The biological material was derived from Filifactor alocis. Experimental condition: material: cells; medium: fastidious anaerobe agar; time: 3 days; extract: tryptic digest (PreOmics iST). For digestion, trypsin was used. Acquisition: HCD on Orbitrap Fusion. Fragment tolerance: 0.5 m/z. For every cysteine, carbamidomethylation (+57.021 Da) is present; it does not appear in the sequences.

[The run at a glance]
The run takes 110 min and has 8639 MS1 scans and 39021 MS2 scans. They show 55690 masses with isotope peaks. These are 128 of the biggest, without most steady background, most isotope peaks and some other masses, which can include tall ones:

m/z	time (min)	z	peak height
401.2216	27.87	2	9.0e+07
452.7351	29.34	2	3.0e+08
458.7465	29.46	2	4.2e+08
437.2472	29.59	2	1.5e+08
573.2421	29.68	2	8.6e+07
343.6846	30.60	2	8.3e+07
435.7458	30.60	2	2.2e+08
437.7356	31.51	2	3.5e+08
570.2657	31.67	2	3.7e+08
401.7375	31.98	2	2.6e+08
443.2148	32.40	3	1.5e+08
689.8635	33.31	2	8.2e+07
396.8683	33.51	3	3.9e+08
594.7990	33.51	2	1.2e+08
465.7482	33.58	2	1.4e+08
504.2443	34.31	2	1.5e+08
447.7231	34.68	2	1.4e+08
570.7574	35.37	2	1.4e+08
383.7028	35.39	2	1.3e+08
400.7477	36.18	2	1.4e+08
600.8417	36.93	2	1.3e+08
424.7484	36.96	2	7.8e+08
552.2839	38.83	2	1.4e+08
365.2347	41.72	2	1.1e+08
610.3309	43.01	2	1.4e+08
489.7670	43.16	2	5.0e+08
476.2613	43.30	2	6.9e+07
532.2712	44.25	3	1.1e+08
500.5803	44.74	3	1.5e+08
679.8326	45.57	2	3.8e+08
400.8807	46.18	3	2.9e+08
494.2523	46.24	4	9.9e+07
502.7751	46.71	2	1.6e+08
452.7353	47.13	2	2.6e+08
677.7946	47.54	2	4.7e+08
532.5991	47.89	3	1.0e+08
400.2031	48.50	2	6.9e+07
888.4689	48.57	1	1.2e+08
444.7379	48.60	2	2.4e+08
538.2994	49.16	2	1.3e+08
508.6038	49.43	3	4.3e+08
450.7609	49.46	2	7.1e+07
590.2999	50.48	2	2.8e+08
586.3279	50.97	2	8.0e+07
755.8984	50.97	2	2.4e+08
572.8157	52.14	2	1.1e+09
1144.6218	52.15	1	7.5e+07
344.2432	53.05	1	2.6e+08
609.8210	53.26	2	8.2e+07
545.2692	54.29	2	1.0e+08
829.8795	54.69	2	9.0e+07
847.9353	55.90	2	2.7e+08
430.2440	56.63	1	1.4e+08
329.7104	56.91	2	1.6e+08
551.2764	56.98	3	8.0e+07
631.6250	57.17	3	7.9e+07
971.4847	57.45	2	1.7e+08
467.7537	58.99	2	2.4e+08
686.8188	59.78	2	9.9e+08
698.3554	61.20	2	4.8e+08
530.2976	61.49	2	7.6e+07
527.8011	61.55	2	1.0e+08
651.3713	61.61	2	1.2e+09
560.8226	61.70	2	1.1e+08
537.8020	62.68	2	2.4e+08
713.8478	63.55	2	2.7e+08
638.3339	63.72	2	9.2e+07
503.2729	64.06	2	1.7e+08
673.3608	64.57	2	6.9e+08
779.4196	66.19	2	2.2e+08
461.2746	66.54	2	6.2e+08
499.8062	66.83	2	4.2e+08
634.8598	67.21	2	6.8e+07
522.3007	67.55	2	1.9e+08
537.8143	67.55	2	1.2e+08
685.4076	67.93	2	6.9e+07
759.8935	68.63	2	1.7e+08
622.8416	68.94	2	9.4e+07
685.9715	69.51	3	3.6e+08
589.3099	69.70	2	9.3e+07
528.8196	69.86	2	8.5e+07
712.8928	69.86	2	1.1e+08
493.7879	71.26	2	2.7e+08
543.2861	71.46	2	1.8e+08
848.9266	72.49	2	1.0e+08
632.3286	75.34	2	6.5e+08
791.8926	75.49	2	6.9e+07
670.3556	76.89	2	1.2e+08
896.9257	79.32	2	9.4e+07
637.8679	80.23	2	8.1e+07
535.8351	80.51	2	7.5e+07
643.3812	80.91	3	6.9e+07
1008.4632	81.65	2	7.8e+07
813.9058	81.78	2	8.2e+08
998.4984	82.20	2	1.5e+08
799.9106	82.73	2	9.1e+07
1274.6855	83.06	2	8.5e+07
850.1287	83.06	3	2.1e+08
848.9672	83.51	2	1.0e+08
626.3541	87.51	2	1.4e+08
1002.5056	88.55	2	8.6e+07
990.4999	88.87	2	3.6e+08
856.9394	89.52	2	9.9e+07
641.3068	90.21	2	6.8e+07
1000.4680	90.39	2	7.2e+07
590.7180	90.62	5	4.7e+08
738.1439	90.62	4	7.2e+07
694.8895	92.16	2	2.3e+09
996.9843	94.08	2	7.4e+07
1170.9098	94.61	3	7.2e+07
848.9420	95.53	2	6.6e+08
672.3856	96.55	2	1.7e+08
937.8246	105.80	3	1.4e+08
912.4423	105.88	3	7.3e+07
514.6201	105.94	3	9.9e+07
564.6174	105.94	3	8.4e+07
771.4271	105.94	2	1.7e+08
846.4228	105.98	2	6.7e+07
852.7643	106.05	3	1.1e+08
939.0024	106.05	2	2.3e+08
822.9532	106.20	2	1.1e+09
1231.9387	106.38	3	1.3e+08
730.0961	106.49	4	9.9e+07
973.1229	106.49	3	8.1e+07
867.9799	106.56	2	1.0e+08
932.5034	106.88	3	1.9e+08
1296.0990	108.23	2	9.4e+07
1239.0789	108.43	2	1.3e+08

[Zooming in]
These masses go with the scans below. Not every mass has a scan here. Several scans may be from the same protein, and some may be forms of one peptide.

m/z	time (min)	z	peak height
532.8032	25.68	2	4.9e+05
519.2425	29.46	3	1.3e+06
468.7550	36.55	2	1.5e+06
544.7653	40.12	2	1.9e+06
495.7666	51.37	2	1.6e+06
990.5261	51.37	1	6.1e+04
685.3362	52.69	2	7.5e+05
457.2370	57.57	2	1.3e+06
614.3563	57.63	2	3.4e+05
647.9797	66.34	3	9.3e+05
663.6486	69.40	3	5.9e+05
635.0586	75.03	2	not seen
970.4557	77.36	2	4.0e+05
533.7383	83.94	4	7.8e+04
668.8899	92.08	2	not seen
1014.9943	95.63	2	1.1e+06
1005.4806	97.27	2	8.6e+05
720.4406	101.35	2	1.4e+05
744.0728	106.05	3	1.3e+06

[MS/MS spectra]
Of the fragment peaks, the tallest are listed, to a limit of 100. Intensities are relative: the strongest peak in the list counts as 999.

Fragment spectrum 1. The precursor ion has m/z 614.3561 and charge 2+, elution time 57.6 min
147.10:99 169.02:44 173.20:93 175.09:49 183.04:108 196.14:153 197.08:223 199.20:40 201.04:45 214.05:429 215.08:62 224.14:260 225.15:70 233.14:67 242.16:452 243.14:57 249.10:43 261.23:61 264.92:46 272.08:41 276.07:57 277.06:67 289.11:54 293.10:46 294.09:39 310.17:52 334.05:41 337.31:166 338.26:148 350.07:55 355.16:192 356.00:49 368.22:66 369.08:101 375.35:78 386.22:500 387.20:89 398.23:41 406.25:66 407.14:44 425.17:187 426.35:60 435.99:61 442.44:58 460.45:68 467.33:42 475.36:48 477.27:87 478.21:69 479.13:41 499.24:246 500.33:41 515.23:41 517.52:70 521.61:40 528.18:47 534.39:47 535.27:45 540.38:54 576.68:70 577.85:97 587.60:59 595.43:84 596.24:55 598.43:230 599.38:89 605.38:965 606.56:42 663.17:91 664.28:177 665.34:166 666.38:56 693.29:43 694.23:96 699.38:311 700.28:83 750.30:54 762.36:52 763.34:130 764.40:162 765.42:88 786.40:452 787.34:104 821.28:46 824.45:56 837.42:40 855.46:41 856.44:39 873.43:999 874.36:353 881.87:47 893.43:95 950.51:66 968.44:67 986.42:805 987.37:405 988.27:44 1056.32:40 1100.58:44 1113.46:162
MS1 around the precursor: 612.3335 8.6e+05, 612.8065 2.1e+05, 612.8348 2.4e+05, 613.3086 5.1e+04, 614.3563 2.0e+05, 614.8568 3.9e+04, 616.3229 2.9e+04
Top candidate: QLISSTVIPNR (0.99)
Peak annotations: 873.43 y8, 605.38 prec-H2O++, 986.42 y9, 386.22 y3, 786.40 y7, 242.16 b2, 214.05 a2, 987.37 y9 isotope, 874.36 y8 isotope, 699.38 y6, 224.14 b2-H2O, 499.24 y4, 598.43 y5, 355.16 b3, 425.17 b4-NH3, 337.31 b3-H2O, 787.34 y7 isotope, 369.08 y3-NH3, 387.20 y3 isotope, 599.38 y5 isotope, 700.28 y6 isotope, 968.44 y9-H2O, 368.22 y3-H2O, 426.35 b4-NH3 isotope, 824.45 b8-H2O, 289.11 y2, 356.00 b3 isotope, 175.09 y1, 272.08 y2-NH3, 500.33 y4 isotope, 855.46 y8-H2O

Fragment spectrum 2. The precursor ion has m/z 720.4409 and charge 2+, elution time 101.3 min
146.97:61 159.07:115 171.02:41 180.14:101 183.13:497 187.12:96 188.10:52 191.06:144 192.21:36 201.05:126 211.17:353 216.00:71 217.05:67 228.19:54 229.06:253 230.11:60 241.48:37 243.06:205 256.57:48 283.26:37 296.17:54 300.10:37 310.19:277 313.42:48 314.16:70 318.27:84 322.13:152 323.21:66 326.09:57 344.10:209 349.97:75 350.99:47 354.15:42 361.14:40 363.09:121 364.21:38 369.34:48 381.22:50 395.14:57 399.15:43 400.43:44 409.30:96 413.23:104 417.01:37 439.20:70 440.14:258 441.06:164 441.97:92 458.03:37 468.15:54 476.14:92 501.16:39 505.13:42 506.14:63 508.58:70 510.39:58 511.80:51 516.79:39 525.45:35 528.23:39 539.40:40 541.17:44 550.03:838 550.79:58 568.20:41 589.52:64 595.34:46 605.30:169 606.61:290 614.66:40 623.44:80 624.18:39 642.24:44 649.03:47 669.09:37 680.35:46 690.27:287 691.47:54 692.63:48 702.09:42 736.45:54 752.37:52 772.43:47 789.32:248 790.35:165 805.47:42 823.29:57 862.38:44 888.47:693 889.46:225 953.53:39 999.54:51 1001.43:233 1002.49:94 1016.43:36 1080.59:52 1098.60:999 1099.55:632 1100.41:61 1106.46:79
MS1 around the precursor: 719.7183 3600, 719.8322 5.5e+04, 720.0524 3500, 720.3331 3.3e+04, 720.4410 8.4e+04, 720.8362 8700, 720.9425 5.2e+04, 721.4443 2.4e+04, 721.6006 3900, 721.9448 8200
Top candidate: LDIPIVVTIISEK (0.99)
Peak annotations: 1098.60 y10, 550.03 y10++, 888.47 y8, 1099.55 y10 isotope, 606.61 y11++, 690.27 y6, 229.06 b2, 789.32 y7, 1001.43 y9, 889.46 y8 isotope, 201.05 a2, 363.09 y3, 1002.49 y9 isotope, 476.14 y4, 439.20 b4, 314.16 a3, 146.97 y1, 1080.59 y10-H2O, 364.21 y3 isotope

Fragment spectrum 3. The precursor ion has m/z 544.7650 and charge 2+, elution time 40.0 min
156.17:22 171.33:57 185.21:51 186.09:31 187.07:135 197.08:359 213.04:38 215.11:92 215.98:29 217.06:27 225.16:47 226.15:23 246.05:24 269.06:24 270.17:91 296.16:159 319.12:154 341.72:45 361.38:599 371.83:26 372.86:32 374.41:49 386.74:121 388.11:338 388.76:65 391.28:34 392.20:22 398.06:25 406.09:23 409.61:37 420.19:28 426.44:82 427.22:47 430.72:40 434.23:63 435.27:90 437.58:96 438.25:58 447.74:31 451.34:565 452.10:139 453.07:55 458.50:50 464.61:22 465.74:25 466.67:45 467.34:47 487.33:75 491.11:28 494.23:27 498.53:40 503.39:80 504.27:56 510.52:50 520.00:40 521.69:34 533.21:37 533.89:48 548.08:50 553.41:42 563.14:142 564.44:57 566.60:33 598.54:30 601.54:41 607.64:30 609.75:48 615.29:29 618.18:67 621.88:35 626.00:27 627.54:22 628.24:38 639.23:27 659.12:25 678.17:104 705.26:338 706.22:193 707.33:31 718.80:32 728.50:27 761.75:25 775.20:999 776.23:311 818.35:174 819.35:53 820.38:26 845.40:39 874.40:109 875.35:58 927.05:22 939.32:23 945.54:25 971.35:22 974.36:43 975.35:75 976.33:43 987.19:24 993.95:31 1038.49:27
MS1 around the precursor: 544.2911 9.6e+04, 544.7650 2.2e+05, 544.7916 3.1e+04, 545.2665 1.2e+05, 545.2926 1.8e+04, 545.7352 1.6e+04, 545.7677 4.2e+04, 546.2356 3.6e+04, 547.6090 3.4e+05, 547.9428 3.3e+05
Top candidate: LTVPDEDGSR (0.99)
Peak annotations: 775.20 y7, 197.08 b2-H2O, 388.11 y7++, 776.23 y7 isotope, 296.16 b3-H2O, 319.12 y3, 563.14 y5, 187.07 a2, 874.40 y8, 678.17 y6, 437.58 y8++, 215.11 b2, 975.35 y9, 434.23 y4, 875.35 y8 isotope, 976.33 y9 isotope

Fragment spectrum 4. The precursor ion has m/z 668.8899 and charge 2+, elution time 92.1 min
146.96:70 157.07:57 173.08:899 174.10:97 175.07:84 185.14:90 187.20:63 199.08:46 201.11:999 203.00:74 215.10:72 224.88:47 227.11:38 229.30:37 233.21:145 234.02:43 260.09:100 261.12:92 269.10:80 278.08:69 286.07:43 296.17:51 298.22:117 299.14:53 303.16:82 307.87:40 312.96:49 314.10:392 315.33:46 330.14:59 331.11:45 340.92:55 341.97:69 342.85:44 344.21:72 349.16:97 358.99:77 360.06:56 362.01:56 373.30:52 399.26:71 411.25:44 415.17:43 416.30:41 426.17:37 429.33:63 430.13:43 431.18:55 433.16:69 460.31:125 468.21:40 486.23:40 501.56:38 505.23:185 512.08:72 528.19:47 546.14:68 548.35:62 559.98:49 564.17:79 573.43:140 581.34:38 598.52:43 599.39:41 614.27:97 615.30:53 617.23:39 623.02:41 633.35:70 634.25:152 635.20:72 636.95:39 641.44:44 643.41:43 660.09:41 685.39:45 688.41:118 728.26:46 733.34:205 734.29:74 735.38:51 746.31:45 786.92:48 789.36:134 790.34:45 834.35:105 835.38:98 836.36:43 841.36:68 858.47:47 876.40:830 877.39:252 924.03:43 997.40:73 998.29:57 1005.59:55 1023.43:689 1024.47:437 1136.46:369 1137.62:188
Top candidate: SLLFSTDLSIIK (0.99)
Peak annotations: 201.11 b2, 173.08 a2, 876.40 y8, 1023.43 y9, 1024.47 y9 isotope, 314.10 b3, 1136.46 y10, 877.39 b8, 1137.62 y10 isotope, 573.43 y5, 789.36 y7, 460.31 y4, 688.41 y6, 260.09 y2, 146.96 y1, 433.16 a4, 548.35 b5, 373.30 y3, 296.17 b3-H2O, 858.47 y8-H2O, 746.31 b7-H2O, 790.34 y7 isotope, 286.07 a3

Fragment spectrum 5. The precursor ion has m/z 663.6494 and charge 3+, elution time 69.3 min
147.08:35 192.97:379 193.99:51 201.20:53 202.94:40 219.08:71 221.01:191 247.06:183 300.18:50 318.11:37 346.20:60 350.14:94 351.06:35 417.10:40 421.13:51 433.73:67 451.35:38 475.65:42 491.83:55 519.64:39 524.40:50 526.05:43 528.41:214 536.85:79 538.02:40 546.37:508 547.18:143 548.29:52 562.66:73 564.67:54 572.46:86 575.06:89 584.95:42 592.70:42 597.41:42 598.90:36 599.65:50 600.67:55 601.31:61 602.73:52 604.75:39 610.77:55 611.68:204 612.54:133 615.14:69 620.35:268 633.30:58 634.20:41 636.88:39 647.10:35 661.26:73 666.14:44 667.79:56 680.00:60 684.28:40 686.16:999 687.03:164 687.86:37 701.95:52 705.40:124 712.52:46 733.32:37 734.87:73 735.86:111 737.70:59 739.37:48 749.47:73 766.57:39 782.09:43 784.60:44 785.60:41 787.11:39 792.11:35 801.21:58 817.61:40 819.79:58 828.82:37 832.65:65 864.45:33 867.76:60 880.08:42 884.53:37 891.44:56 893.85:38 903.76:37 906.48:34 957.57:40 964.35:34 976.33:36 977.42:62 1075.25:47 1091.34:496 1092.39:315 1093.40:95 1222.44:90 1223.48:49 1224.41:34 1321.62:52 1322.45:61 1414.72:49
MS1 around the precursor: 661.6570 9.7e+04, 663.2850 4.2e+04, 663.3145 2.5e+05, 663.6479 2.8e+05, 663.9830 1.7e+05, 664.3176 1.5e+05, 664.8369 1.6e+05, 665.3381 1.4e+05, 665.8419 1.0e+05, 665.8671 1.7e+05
Top candidate: not identified

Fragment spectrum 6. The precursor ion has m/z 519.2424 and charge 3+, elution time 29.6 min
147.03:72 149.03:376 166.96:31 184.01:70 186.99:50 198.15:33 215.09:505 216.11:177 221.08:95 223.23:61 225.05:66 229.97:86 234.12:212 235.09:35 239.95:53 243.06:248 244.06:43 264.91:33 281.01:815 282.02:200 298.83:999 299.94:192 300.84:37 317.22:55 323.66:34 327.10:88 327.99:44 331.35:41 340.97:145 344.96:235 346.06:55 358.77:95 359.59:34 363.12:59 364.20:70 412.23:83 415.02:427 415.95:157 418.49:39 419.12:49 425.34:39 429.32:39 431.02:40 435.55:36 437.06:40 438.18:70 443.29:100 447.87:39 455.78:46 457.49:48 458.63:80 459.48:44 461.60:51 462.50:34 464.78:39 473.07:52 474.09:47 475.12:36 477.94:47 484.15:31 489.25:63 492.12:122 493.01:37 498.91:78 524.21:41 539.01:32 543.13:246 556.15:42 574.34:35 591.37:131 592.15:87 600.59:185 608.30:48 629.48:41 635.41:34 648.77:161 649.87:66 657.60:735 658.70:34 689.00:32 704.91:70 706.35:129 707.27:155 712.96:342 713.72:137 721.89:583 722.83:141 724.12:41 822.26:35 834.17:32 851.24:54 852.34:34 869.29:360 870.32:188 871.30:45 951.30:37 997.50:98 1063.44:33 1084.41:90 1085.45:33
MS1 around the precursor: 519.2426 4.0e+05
Top candidate: LENDSKYDVEESK (0.99)
Peak annotations: 657.60 y11++, 721.89 y12++, 215.09 a2, 869.29 y7, 712.96 y12-H2O++, 243.06 b2, 543.13 y9++, 234.12 y2, 870.32 y7 isotope, 600.59 y10++, 591.37 y5, 706.35 y6, 492.12 y4, 997.50 y8, 1084.41 y9, 147.03 y1, 225.05 b2-H2O, 363.12 y3, 493.01 y4 isotope, 1085.45 y9 isotope

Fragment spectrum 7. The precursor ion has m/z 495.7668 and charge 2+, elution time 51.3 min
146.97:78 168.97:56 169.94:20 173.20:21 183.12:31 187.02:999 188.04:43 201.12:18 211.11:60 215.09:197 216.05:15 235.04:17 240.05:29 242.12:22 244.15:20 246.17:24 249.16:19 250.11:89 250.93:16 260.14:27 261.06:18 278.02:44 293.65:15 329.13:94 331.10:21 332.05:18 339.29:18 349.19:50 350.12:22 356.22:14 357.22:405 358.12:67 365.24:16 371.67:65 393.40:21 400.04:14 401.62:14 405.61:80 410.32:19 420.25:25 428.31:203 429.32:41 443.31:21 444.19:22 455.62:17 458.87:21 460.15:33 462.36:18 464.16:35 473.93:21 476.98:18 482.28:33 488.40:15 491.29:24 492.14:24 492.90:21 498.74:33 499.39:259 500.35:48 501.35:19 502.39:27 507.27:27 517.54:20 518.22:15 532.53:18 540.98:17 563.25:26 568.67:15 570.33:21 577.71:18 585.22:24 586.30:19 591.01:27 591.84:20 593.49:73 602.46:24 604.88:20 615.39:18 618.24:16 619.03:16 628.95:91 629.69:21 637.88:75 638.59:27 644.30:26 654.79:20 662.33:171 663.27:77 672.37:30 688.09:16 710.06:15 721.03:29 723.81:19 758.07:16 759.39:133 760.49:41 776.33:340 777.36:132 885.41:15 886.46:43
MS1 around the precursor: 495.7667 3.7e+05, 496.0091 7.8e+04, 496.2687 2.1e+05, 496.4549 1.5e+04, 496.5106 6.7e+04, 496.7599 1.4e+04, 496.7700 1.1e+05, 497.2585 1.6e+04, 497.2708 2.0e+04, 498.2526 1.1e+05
Top candidate: DVNYAAPLK (0.99)
Peak annotations: 187.02 a2, 357.22 y3, 776.33 y7, 499.39 y5, 428.31 y4, 215.09 b2, 662.33 y6, 759.39 y7-NH3, 777.36 y7 isotope, 329.13 b3, 250.11 y5++, 663.27 y6 isotope, 358.12 y3 isotope, 500.35 y5 isotope, 429.32 y4 isotope, 760.49 y7-NH3 isotope, 464.16 a4, 482.28 y5-NH3, 260.14 y2, 563.25 b5, 492.14 b4, 242.12 y2-H2O

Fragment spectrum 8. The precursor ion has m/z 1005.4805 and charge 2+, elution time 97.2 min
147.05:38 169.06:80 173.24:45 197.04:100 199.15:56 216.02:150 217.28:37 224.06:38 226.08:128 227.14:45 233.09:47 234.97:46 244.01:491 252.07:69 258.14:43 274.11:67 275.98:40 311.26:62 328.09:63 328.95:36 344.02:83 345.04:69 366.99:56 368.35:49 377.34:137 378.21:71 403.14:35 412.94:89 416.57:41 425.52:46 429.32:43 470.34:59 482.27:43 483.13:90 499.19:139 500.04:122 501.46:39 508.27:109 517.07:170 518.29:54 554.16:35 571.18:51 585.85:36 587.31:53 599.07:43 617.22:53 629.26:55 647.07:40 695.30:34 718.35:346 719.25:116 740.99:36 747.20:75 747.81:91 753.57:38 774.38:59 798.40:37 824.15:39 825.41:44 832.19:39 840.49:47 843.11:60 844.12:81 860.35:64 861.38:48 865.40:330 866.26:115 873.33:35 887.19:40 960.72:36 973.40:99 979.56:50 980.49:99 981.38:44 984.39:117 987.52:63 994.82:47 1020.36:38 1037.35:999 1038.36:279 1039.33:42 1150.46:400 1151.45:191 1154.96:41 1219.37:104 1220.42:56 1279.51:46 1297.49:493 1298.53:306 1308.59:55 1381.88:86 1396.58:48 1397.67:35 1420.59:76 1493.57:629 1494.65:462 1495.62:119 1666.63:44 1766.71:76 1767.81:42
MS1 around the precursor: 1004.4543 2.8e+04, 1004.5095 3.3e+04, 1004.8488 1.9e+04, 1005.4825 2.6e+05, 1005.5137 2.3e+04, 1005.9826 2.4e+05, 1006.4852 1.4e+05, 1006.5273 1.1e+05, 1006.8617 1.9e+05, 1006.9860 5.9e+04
Top candidate: NETGDPVFLGDFPLMTEK (0.99)
Peak annotations: 1037.35 y9, 1493.57 y13, 1297.49 y11, 244.01 b2, 1494.65 y13 isotope, 1150.46 y10, 718.35 y6, 865.40 y7, 1298.53 y11 isotope, 1038.36 y9 isotope, 1151.45 y10 isotope, 517.07 b5, 216.02 a2, 499.19 b5-H2O, 226.08 b2-H2O, 719.25 y6 isotope, 866.26 y7 isotope, 508.27 y4, 973.40 b9, 980.49 y8, 747.81 y13++, 1766.71 y16, 345.04 b3, 860.35 b8, 328.09 b3-NH3, 1396.58 y12, 1279.51 y11-H2O, 981.38 y8 isotope, 258.14 y2-H2O, 1767.81 y16 isotope, 275.98 y2, 147.05 y1, 1020.36 y9-NH3, 1397.67 y12 isotope, 695.30 b7-H2O

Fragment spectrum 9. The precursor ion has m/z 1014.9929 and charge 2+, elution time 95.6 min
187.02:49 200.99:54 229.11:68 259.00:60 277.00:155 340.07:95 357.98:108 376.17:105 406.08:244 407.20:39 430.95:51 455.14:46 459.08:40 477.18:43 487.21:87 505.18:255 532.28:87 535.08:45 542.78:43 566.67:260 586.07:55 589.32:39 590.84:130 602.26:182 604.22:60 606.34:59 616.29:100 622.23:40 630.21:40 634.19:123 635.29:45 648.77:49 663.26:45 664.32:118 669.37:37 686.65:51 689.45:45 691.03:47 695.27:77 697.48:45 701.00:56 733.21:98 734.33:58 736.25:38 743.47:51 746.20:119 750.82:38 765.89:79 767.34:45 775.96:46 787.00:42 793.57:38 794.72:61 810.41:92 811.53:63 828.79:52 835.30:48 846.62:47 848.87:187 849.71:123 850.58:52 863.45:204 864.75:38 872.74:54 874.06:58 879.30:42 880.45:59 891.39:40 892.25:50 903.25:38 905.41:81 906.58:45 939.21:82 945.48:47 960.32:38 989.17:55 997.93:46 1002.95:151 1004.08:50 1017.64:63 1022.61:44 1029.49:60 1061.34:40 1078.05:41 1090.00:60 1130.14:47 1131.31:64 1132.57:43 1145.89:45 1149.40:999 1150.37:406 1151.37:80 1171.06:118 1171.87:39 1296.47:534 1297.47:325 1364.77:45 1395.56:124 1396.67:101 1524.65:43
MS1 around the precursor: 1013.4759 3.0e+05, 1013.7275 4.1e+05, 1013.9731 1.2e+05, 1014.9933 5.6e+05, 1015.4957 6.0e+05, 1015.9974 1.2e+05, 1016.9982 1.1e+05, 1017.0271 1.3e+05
Top candidate: EVFEEVFPIEDYTGNIK (0.99)
Peak annotations: 1149.40 y10, 1296.47 y11, 1150.37 y10 isotope, 1297.47 y11 isotope, 505.18 b4, 1395.56 y12, 634.19 b5, 357.98 b3-H2O, 376.17 b3, 1396.67 y12 isotope, 616.29 b5-H2O, 733.21 b6, 810.41 y7, 532.28 y5, 487.21 b4-H2O, 939.21 y8, 695.27 y6, 229.11 b2, 880.45 b7, 734.33 b6 isotope, 200.99 a2, 635.29 b5 isotope, 477.18 a4, 1524.65 y13

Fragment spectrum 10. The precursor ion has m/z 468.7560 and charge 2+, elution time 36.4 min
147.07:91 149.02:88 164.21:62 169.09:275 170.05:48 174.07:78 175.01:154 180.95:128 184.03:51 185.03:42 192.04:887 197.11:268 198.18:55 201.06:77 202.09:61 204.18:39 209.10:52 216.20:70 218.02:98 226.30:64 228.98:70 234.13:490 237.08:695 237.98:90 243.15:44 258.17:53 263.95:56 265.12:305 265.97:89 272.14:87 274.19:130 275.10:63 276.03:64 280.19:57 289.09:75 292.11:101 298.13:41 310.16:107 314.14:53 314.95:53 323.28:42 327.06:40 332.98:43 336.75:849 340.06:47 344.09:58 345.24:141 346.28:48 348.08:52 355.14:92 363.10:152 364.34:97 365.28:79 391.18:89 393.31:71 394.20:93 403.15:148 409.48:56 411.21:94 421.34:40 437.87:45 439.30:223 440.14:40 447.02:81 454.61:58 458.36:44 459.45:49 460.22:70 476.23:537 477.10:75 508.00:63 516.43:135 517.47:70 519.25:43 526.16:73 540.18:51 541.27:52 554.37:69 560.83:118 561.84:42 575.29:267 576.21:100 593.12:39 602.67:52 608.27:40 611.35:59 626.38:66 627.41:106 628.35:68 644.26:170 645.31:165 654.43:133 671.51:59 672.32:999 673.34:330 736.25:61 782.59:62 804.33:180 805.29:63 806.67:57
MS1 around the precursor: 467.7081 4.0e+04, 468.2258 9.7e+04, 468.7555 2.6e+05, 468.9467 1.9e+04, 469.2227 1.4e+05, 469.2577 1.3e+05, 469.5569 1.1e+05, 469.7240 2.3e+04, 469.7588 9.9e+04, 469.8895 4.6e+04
Top candidate: YTPVIESK (0.99)
Peak annotations: 672.32 y6, 336.75 y6++, 237.08 a2, 476.23 y4, 234.13 y2, 673.34 y6 isotope, 265.12 b2, 575.29 y5, 363.10 y3, 576.21 y5 isotope, 147.07 y1, 477.10 y4 isotope, 344.09 b3-H2O

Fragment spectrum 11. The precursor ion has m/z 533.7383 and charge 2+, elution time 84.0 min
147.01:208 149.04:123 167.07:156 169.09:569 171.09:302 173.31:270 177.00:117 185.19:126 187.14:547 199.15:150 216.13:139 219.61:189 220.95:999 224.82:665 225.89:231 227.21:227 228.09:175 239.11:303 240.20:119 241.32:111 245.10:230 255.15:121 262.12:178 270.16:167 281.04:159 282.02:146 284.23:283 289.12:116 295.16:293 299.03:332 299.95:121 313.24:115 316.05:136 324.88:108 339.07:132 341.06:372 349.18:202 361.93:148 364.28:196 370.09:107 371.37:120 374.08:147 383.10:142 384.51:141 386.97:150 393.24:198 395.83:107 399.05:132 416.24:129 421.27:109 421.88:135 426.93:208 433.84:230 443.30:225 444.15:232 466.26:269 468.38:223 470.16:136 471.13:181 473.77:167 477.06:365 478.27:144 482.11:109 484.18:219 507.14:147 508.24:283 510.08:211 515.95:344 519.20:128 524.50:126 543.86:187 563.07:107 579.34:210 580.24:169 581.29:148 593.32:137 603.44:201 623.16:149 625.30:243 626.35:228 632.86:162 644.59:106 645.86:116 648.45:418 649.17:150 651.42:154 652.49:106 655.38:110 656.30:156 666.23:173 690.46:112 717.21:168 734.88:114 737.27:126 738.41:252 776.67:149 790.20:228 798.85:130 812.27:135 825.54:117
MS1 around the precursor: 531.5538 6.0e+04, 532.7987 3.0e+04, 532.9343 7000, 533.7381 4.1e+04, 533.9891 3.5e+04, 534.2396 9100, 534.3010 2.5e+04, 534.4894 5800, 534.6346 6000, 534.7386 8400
Top candidate: unidentified

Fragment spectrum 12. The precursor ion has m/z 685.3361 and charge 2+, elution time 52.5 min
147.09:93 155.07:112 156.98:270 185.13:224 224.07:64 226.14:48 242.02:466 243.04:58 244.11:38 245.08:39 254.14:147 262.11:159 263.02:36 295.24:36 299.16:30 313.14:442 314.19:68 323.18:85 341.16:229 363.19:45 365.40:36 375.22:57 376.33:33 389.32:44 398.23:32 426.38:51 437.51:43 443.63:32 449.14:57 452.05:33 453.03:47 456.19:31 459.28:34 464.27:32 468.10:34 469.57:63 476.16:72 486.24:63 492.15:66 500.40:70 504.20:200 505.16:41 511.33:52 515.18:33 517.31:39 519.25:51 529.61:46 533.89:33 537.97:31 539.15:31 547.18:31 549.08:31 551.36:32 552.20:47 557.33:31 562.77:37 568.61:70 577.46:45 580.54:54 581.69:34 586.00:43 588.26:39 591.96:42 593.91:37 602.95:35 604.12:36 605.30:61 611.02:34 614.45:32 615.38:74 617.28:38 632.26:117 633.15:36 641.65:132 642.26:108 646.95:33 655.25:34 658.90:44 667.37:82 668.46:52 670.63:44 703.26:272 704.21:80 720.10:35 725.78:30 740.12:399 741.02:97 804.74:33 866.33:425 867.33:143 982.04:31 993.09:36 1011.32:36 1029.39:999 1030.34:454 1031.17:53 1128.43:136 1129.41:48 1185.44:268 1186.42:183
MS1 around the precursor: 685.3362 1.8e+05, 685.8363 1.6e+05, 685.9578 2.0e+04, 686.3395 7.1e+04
Top candidate: SPGVYYAQEIDK (0.99)
Peak annotations: 1029.39 y8, 242.02 b3, 1030.34 y8 isotope, 313.14 a4, 866.33 y7, 703.26 y6, 156.98 a2, 1185.44 y10, 341.16 b4, 185.13 b2, 504.20 b5 or y4, 1186.42 y10 isotope, 262.11 y2, 867.33 y7 isotope, 1128.43 y9, 641.65 y11++, 632.26 y5, 147.09 y1, 323.18 b4-H2O, 667.37 b6, 704.21 y6 isotope, 476.16 a5, 224.07 b3-H2O, 375.22 y3, 1129.41 y9 isotope, 245.08 y2-NH3, 633.15 y5 isotope

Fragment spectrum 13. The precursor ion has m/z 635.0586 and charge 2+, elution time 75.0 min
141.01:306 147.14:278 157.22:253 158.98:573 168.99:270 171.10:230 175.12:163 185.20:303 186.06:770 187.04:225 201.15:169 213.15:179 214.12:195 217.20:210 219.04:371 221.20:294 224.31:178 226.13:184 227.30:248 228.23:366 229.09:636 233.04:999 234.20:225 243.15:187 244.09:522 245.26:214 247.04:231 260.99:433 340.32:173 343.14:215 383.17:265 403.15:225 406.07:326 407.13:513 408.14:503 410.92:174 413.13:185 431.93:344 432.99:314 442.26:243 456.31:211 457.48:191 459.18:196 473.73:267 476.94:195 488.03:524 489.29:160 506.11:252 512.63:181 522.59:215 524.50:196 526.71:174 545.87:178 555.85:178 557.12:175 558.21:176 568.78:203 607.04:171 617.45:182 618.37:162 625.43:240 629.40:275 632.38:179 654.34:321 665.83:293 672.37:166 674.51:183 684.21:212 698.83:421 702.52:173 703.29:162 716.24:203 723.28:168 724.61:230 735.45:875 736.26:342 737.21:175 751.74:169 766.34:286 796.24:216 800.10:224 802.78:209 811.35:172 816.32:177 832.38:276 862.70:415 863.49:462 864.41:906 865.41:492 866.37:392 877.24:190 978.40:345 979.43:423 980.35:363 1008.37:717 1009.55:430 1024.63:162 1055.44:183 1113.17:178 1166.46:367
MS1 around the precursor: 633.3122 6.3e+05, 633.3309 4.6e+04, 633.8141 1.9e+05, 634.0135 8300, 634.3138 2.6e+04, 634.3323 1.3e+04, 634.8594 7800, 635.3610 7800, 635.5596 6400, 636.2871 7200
Top candidate: no peptide assigned

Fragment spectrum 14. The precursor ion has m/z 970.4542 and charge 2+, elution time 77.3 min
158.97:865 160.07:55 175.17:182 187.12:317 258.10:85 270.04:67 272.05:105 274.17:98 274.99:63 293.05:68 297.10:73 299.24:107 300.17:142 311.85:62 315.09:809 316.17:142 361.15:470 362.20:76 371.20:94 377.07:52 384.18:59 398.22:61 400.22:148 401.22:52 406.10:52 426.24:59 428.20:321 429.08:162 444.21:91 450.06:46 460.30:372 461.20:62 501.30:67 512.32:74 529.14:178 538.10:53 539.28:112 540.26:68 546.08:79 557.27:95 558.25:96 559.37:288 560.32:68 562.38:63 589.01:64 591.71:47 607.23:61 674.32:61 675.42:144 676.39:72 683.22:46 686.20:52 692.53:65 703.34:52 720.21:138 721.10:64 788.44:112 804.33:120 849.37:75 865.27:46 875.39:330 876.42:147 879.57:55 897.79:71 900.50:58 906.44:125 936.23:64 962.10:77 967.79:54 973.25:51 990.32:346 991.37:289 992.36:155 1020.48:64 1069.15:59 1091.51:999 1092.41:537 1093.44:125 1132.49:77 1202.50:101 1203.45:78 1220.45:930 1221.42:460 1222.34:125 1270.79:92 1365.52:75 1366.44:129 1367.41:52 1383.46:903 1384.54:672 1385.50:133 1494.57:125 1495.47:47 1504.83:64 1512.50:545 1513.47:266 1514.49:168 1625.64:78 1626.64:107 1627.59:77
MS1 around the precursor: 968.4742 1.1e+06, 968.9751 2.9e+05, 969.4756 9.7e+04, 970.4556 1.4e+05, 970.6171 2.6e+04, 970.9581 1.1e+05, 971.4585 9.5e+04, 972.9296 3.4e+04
Top candidate: GAWLEYETDSNDVVSVR (0.99)
Peak annotations: 1091.51 y10, 1220.45 y11, 1383.46 y12, 158.97 immonium W, 315.09 b3, 1384.54 y12 isotope, 1512.50 y13, 1092.41 y10 isotope, 361.15 y3, 1221.42 y11 isotope, 460.30 y4, 990.32 y9, 875.39 y8, 428.20 b4, 559.37 y5, 1513.47 y13 isotope, 175.17 y1, 529.14 a5, 400.22 a4, 876.42 y8 isotope, 720.21 b6, 1366.44 y12-NH3, 1494.57 y13-H2O, 906.44 y15++, 804.33 y14-H2O++, 539.28 b5-H2O, 788.44 y7, 1202.50 y11-H2O, 274.17 y2, 557.27 b5, 1625.64 y14, 362.20 y3 isotope, 1365.52 y12-H2O, 849.37 b7, 297.10 b3-H2O, 560.32 y5 isotope, 721.10 b6 isotope, 461.20 y4 isotope, 674.32 y6, 1367.41 y12-NH3 isotope, 1495.47 y13-H2O isotope

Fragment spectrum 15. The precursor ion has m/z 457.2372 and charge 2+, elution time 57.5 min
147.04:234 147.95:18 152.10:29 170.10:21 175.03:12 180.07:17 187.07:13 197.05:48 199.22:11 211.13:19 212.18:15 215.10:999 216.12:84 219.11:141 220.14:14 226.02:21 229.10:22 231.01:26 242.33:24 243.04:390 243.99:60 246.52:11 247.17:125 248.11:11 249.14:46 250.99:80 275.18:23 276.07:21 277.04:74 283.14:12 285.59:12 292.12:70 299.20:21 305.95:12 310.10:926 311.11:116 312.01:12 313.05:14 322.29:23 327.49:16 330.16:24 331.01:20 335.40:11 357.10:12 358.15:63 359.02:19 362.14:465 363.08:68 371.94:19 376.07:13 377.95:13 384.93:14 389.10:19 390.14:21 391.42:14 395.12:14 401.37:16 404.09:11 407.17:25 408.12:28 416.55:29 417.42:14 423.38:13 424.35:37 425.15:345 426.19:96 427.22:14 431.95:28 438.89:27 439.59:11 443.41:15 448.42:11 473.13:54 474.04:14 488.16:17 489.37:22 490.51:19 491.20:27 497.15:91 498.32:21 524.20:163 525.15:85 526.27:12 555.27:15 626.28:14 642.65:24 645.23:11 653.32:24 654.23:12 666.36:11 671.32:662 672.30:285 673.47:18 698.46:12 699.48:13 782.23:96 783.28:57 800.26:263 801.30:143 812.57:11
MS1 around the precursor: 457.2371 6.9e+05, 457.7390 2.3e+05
Top candidate: LEFVDYK (0.99)
Peak annotations: 215.10 a2, 310.10 y2, 671.32 y5, 362.14 a3, 243.04 b2, 425.15 y3, 672.30 y5 isotope, 800.26 y6, 147.04 y1, 524.20 y4, 801.30 y6 isotope, 426.19 y3 isotope, 782.23 y6-H2O, 292.12 y2-H2O, 408.12 y3-NH3, 407.17 y3-H2O, 653.32 y5-H2O, 390.14 b3

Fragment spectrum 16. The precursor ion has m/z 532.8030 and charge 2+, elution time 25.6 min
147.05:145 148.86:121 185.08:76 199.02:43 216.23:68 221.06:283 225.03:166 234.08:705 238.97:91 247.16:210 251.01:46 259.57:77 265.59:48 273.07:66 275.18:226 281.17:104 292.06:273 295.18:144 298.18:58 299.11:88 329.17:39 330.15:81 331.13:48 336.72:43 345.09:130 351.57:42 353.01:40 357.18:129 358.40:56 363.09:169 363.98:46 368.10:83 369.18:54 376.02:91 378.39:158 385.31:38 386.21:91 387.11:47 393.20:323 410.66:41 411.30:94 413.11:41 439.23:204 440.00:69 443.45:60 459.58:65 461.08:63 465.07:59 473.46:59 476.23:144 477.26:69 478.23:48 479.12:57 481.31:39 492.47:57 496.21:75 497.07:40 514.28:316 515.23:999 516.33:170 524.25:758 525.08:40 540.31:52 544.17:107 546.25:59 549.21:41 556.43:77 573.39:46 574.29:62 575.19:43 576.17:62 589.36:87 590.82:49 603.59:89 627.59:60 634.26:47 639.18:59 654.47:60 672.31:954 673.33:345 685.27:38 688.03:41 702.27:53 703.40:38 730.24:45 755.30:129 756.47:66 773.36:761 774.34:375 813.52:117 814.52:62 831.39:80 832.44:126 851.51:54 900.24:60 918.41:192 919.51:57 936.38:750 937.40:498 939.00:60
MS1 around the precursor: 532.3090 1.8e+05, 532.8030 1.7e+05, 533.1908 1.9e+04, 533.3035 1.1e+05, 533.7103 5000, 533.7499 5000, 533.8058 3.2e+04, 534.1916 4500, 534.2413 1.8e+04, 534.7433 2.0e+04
Relative to scan 10, this peptide measures about 128.09 Da heavier. The peaks in common include that scan's y1, y2, y3, y4 and y6. Moved by the same mass: scan 10's b2 to 393.20 (b3 here).
Top candidate: KYTPVIESK (0.99)
Peak annotations: 672.31 y6, 773.36 y7, 936.38 y8, 234.08 y2, 937.40 y8 isotope, 774.34 y7 isotope, 673.33 y6 isotope, 393.20 b3, 292.06 b2, 275.18 b2-NH3, 918.41 b8, 363.09 y3, 147.05 y1, 476.23 y4, 295.18 b5++, 345.09 y3-H2O, 376.02 b3-NH3, 589.36 b5, 831.39 b7, 919.51 b8 isotope, 702.27 b6, 363.98 y3 isotope, 685.27 b6-NH3

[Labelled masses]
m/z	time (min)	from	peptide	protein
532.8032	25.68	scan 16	KYTPVIESK	Hydrolase (D6GSU0)
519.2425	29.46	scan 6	LENDSKYDVEESK	rpoB
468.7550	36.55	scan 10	YTPVIESK	Hydrolase (D6GSU0)
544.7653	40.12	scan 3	LTVPDEDGSR	rpoB
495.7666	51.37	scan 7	DVNYAAPLK	rpoB
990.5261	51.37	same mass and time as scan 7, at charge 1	DVNYAAPLK	rpoB
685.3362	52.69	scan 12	SPGVYYAQEIDK	rpoB
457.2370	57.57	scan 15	LEFVDYK	rpoB
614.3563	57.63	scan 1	QLISSTVIPNR	rpoB
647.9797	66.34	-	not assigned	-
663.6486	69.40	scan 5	not assigned	-
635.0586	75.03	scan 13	not assigned	-
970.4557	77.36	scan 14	GAWLEYETDSNDVVSVR	rpoB
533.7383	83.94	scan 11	not assigned	-
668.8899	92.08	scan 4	SLLFSTDLSIIK	Hydrolase (D6GSU0)
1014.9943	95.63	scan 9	EVFEEVFPIEDYTGNIK	rpoB
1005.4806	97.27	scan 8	NETGDPVFLGDFPLMTEK	rpoB
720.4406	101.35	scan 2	LDIPIVVTIISEK	Hydrolase (D6GSU0)
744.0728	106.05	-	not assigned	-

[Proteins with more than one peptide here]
- Scans 1, 3, 6, 7, 8, 9, 12, 14 and 15: 9 peptides of DNA-directed RNA polymerase subunit beta (rpoB, E8RK56). These scans cover residues 47-83, 86-94, 99-108, 112-129, 148-159 and 163-190 of its 1244 residues.
- Scans 2, 4, 10 and 16: 4 peptides of Hydrolase (HMPREF0389_01177, D6GSU0). These scans cover residues 28-36, 63-74 and 152-164 of its 247 residues.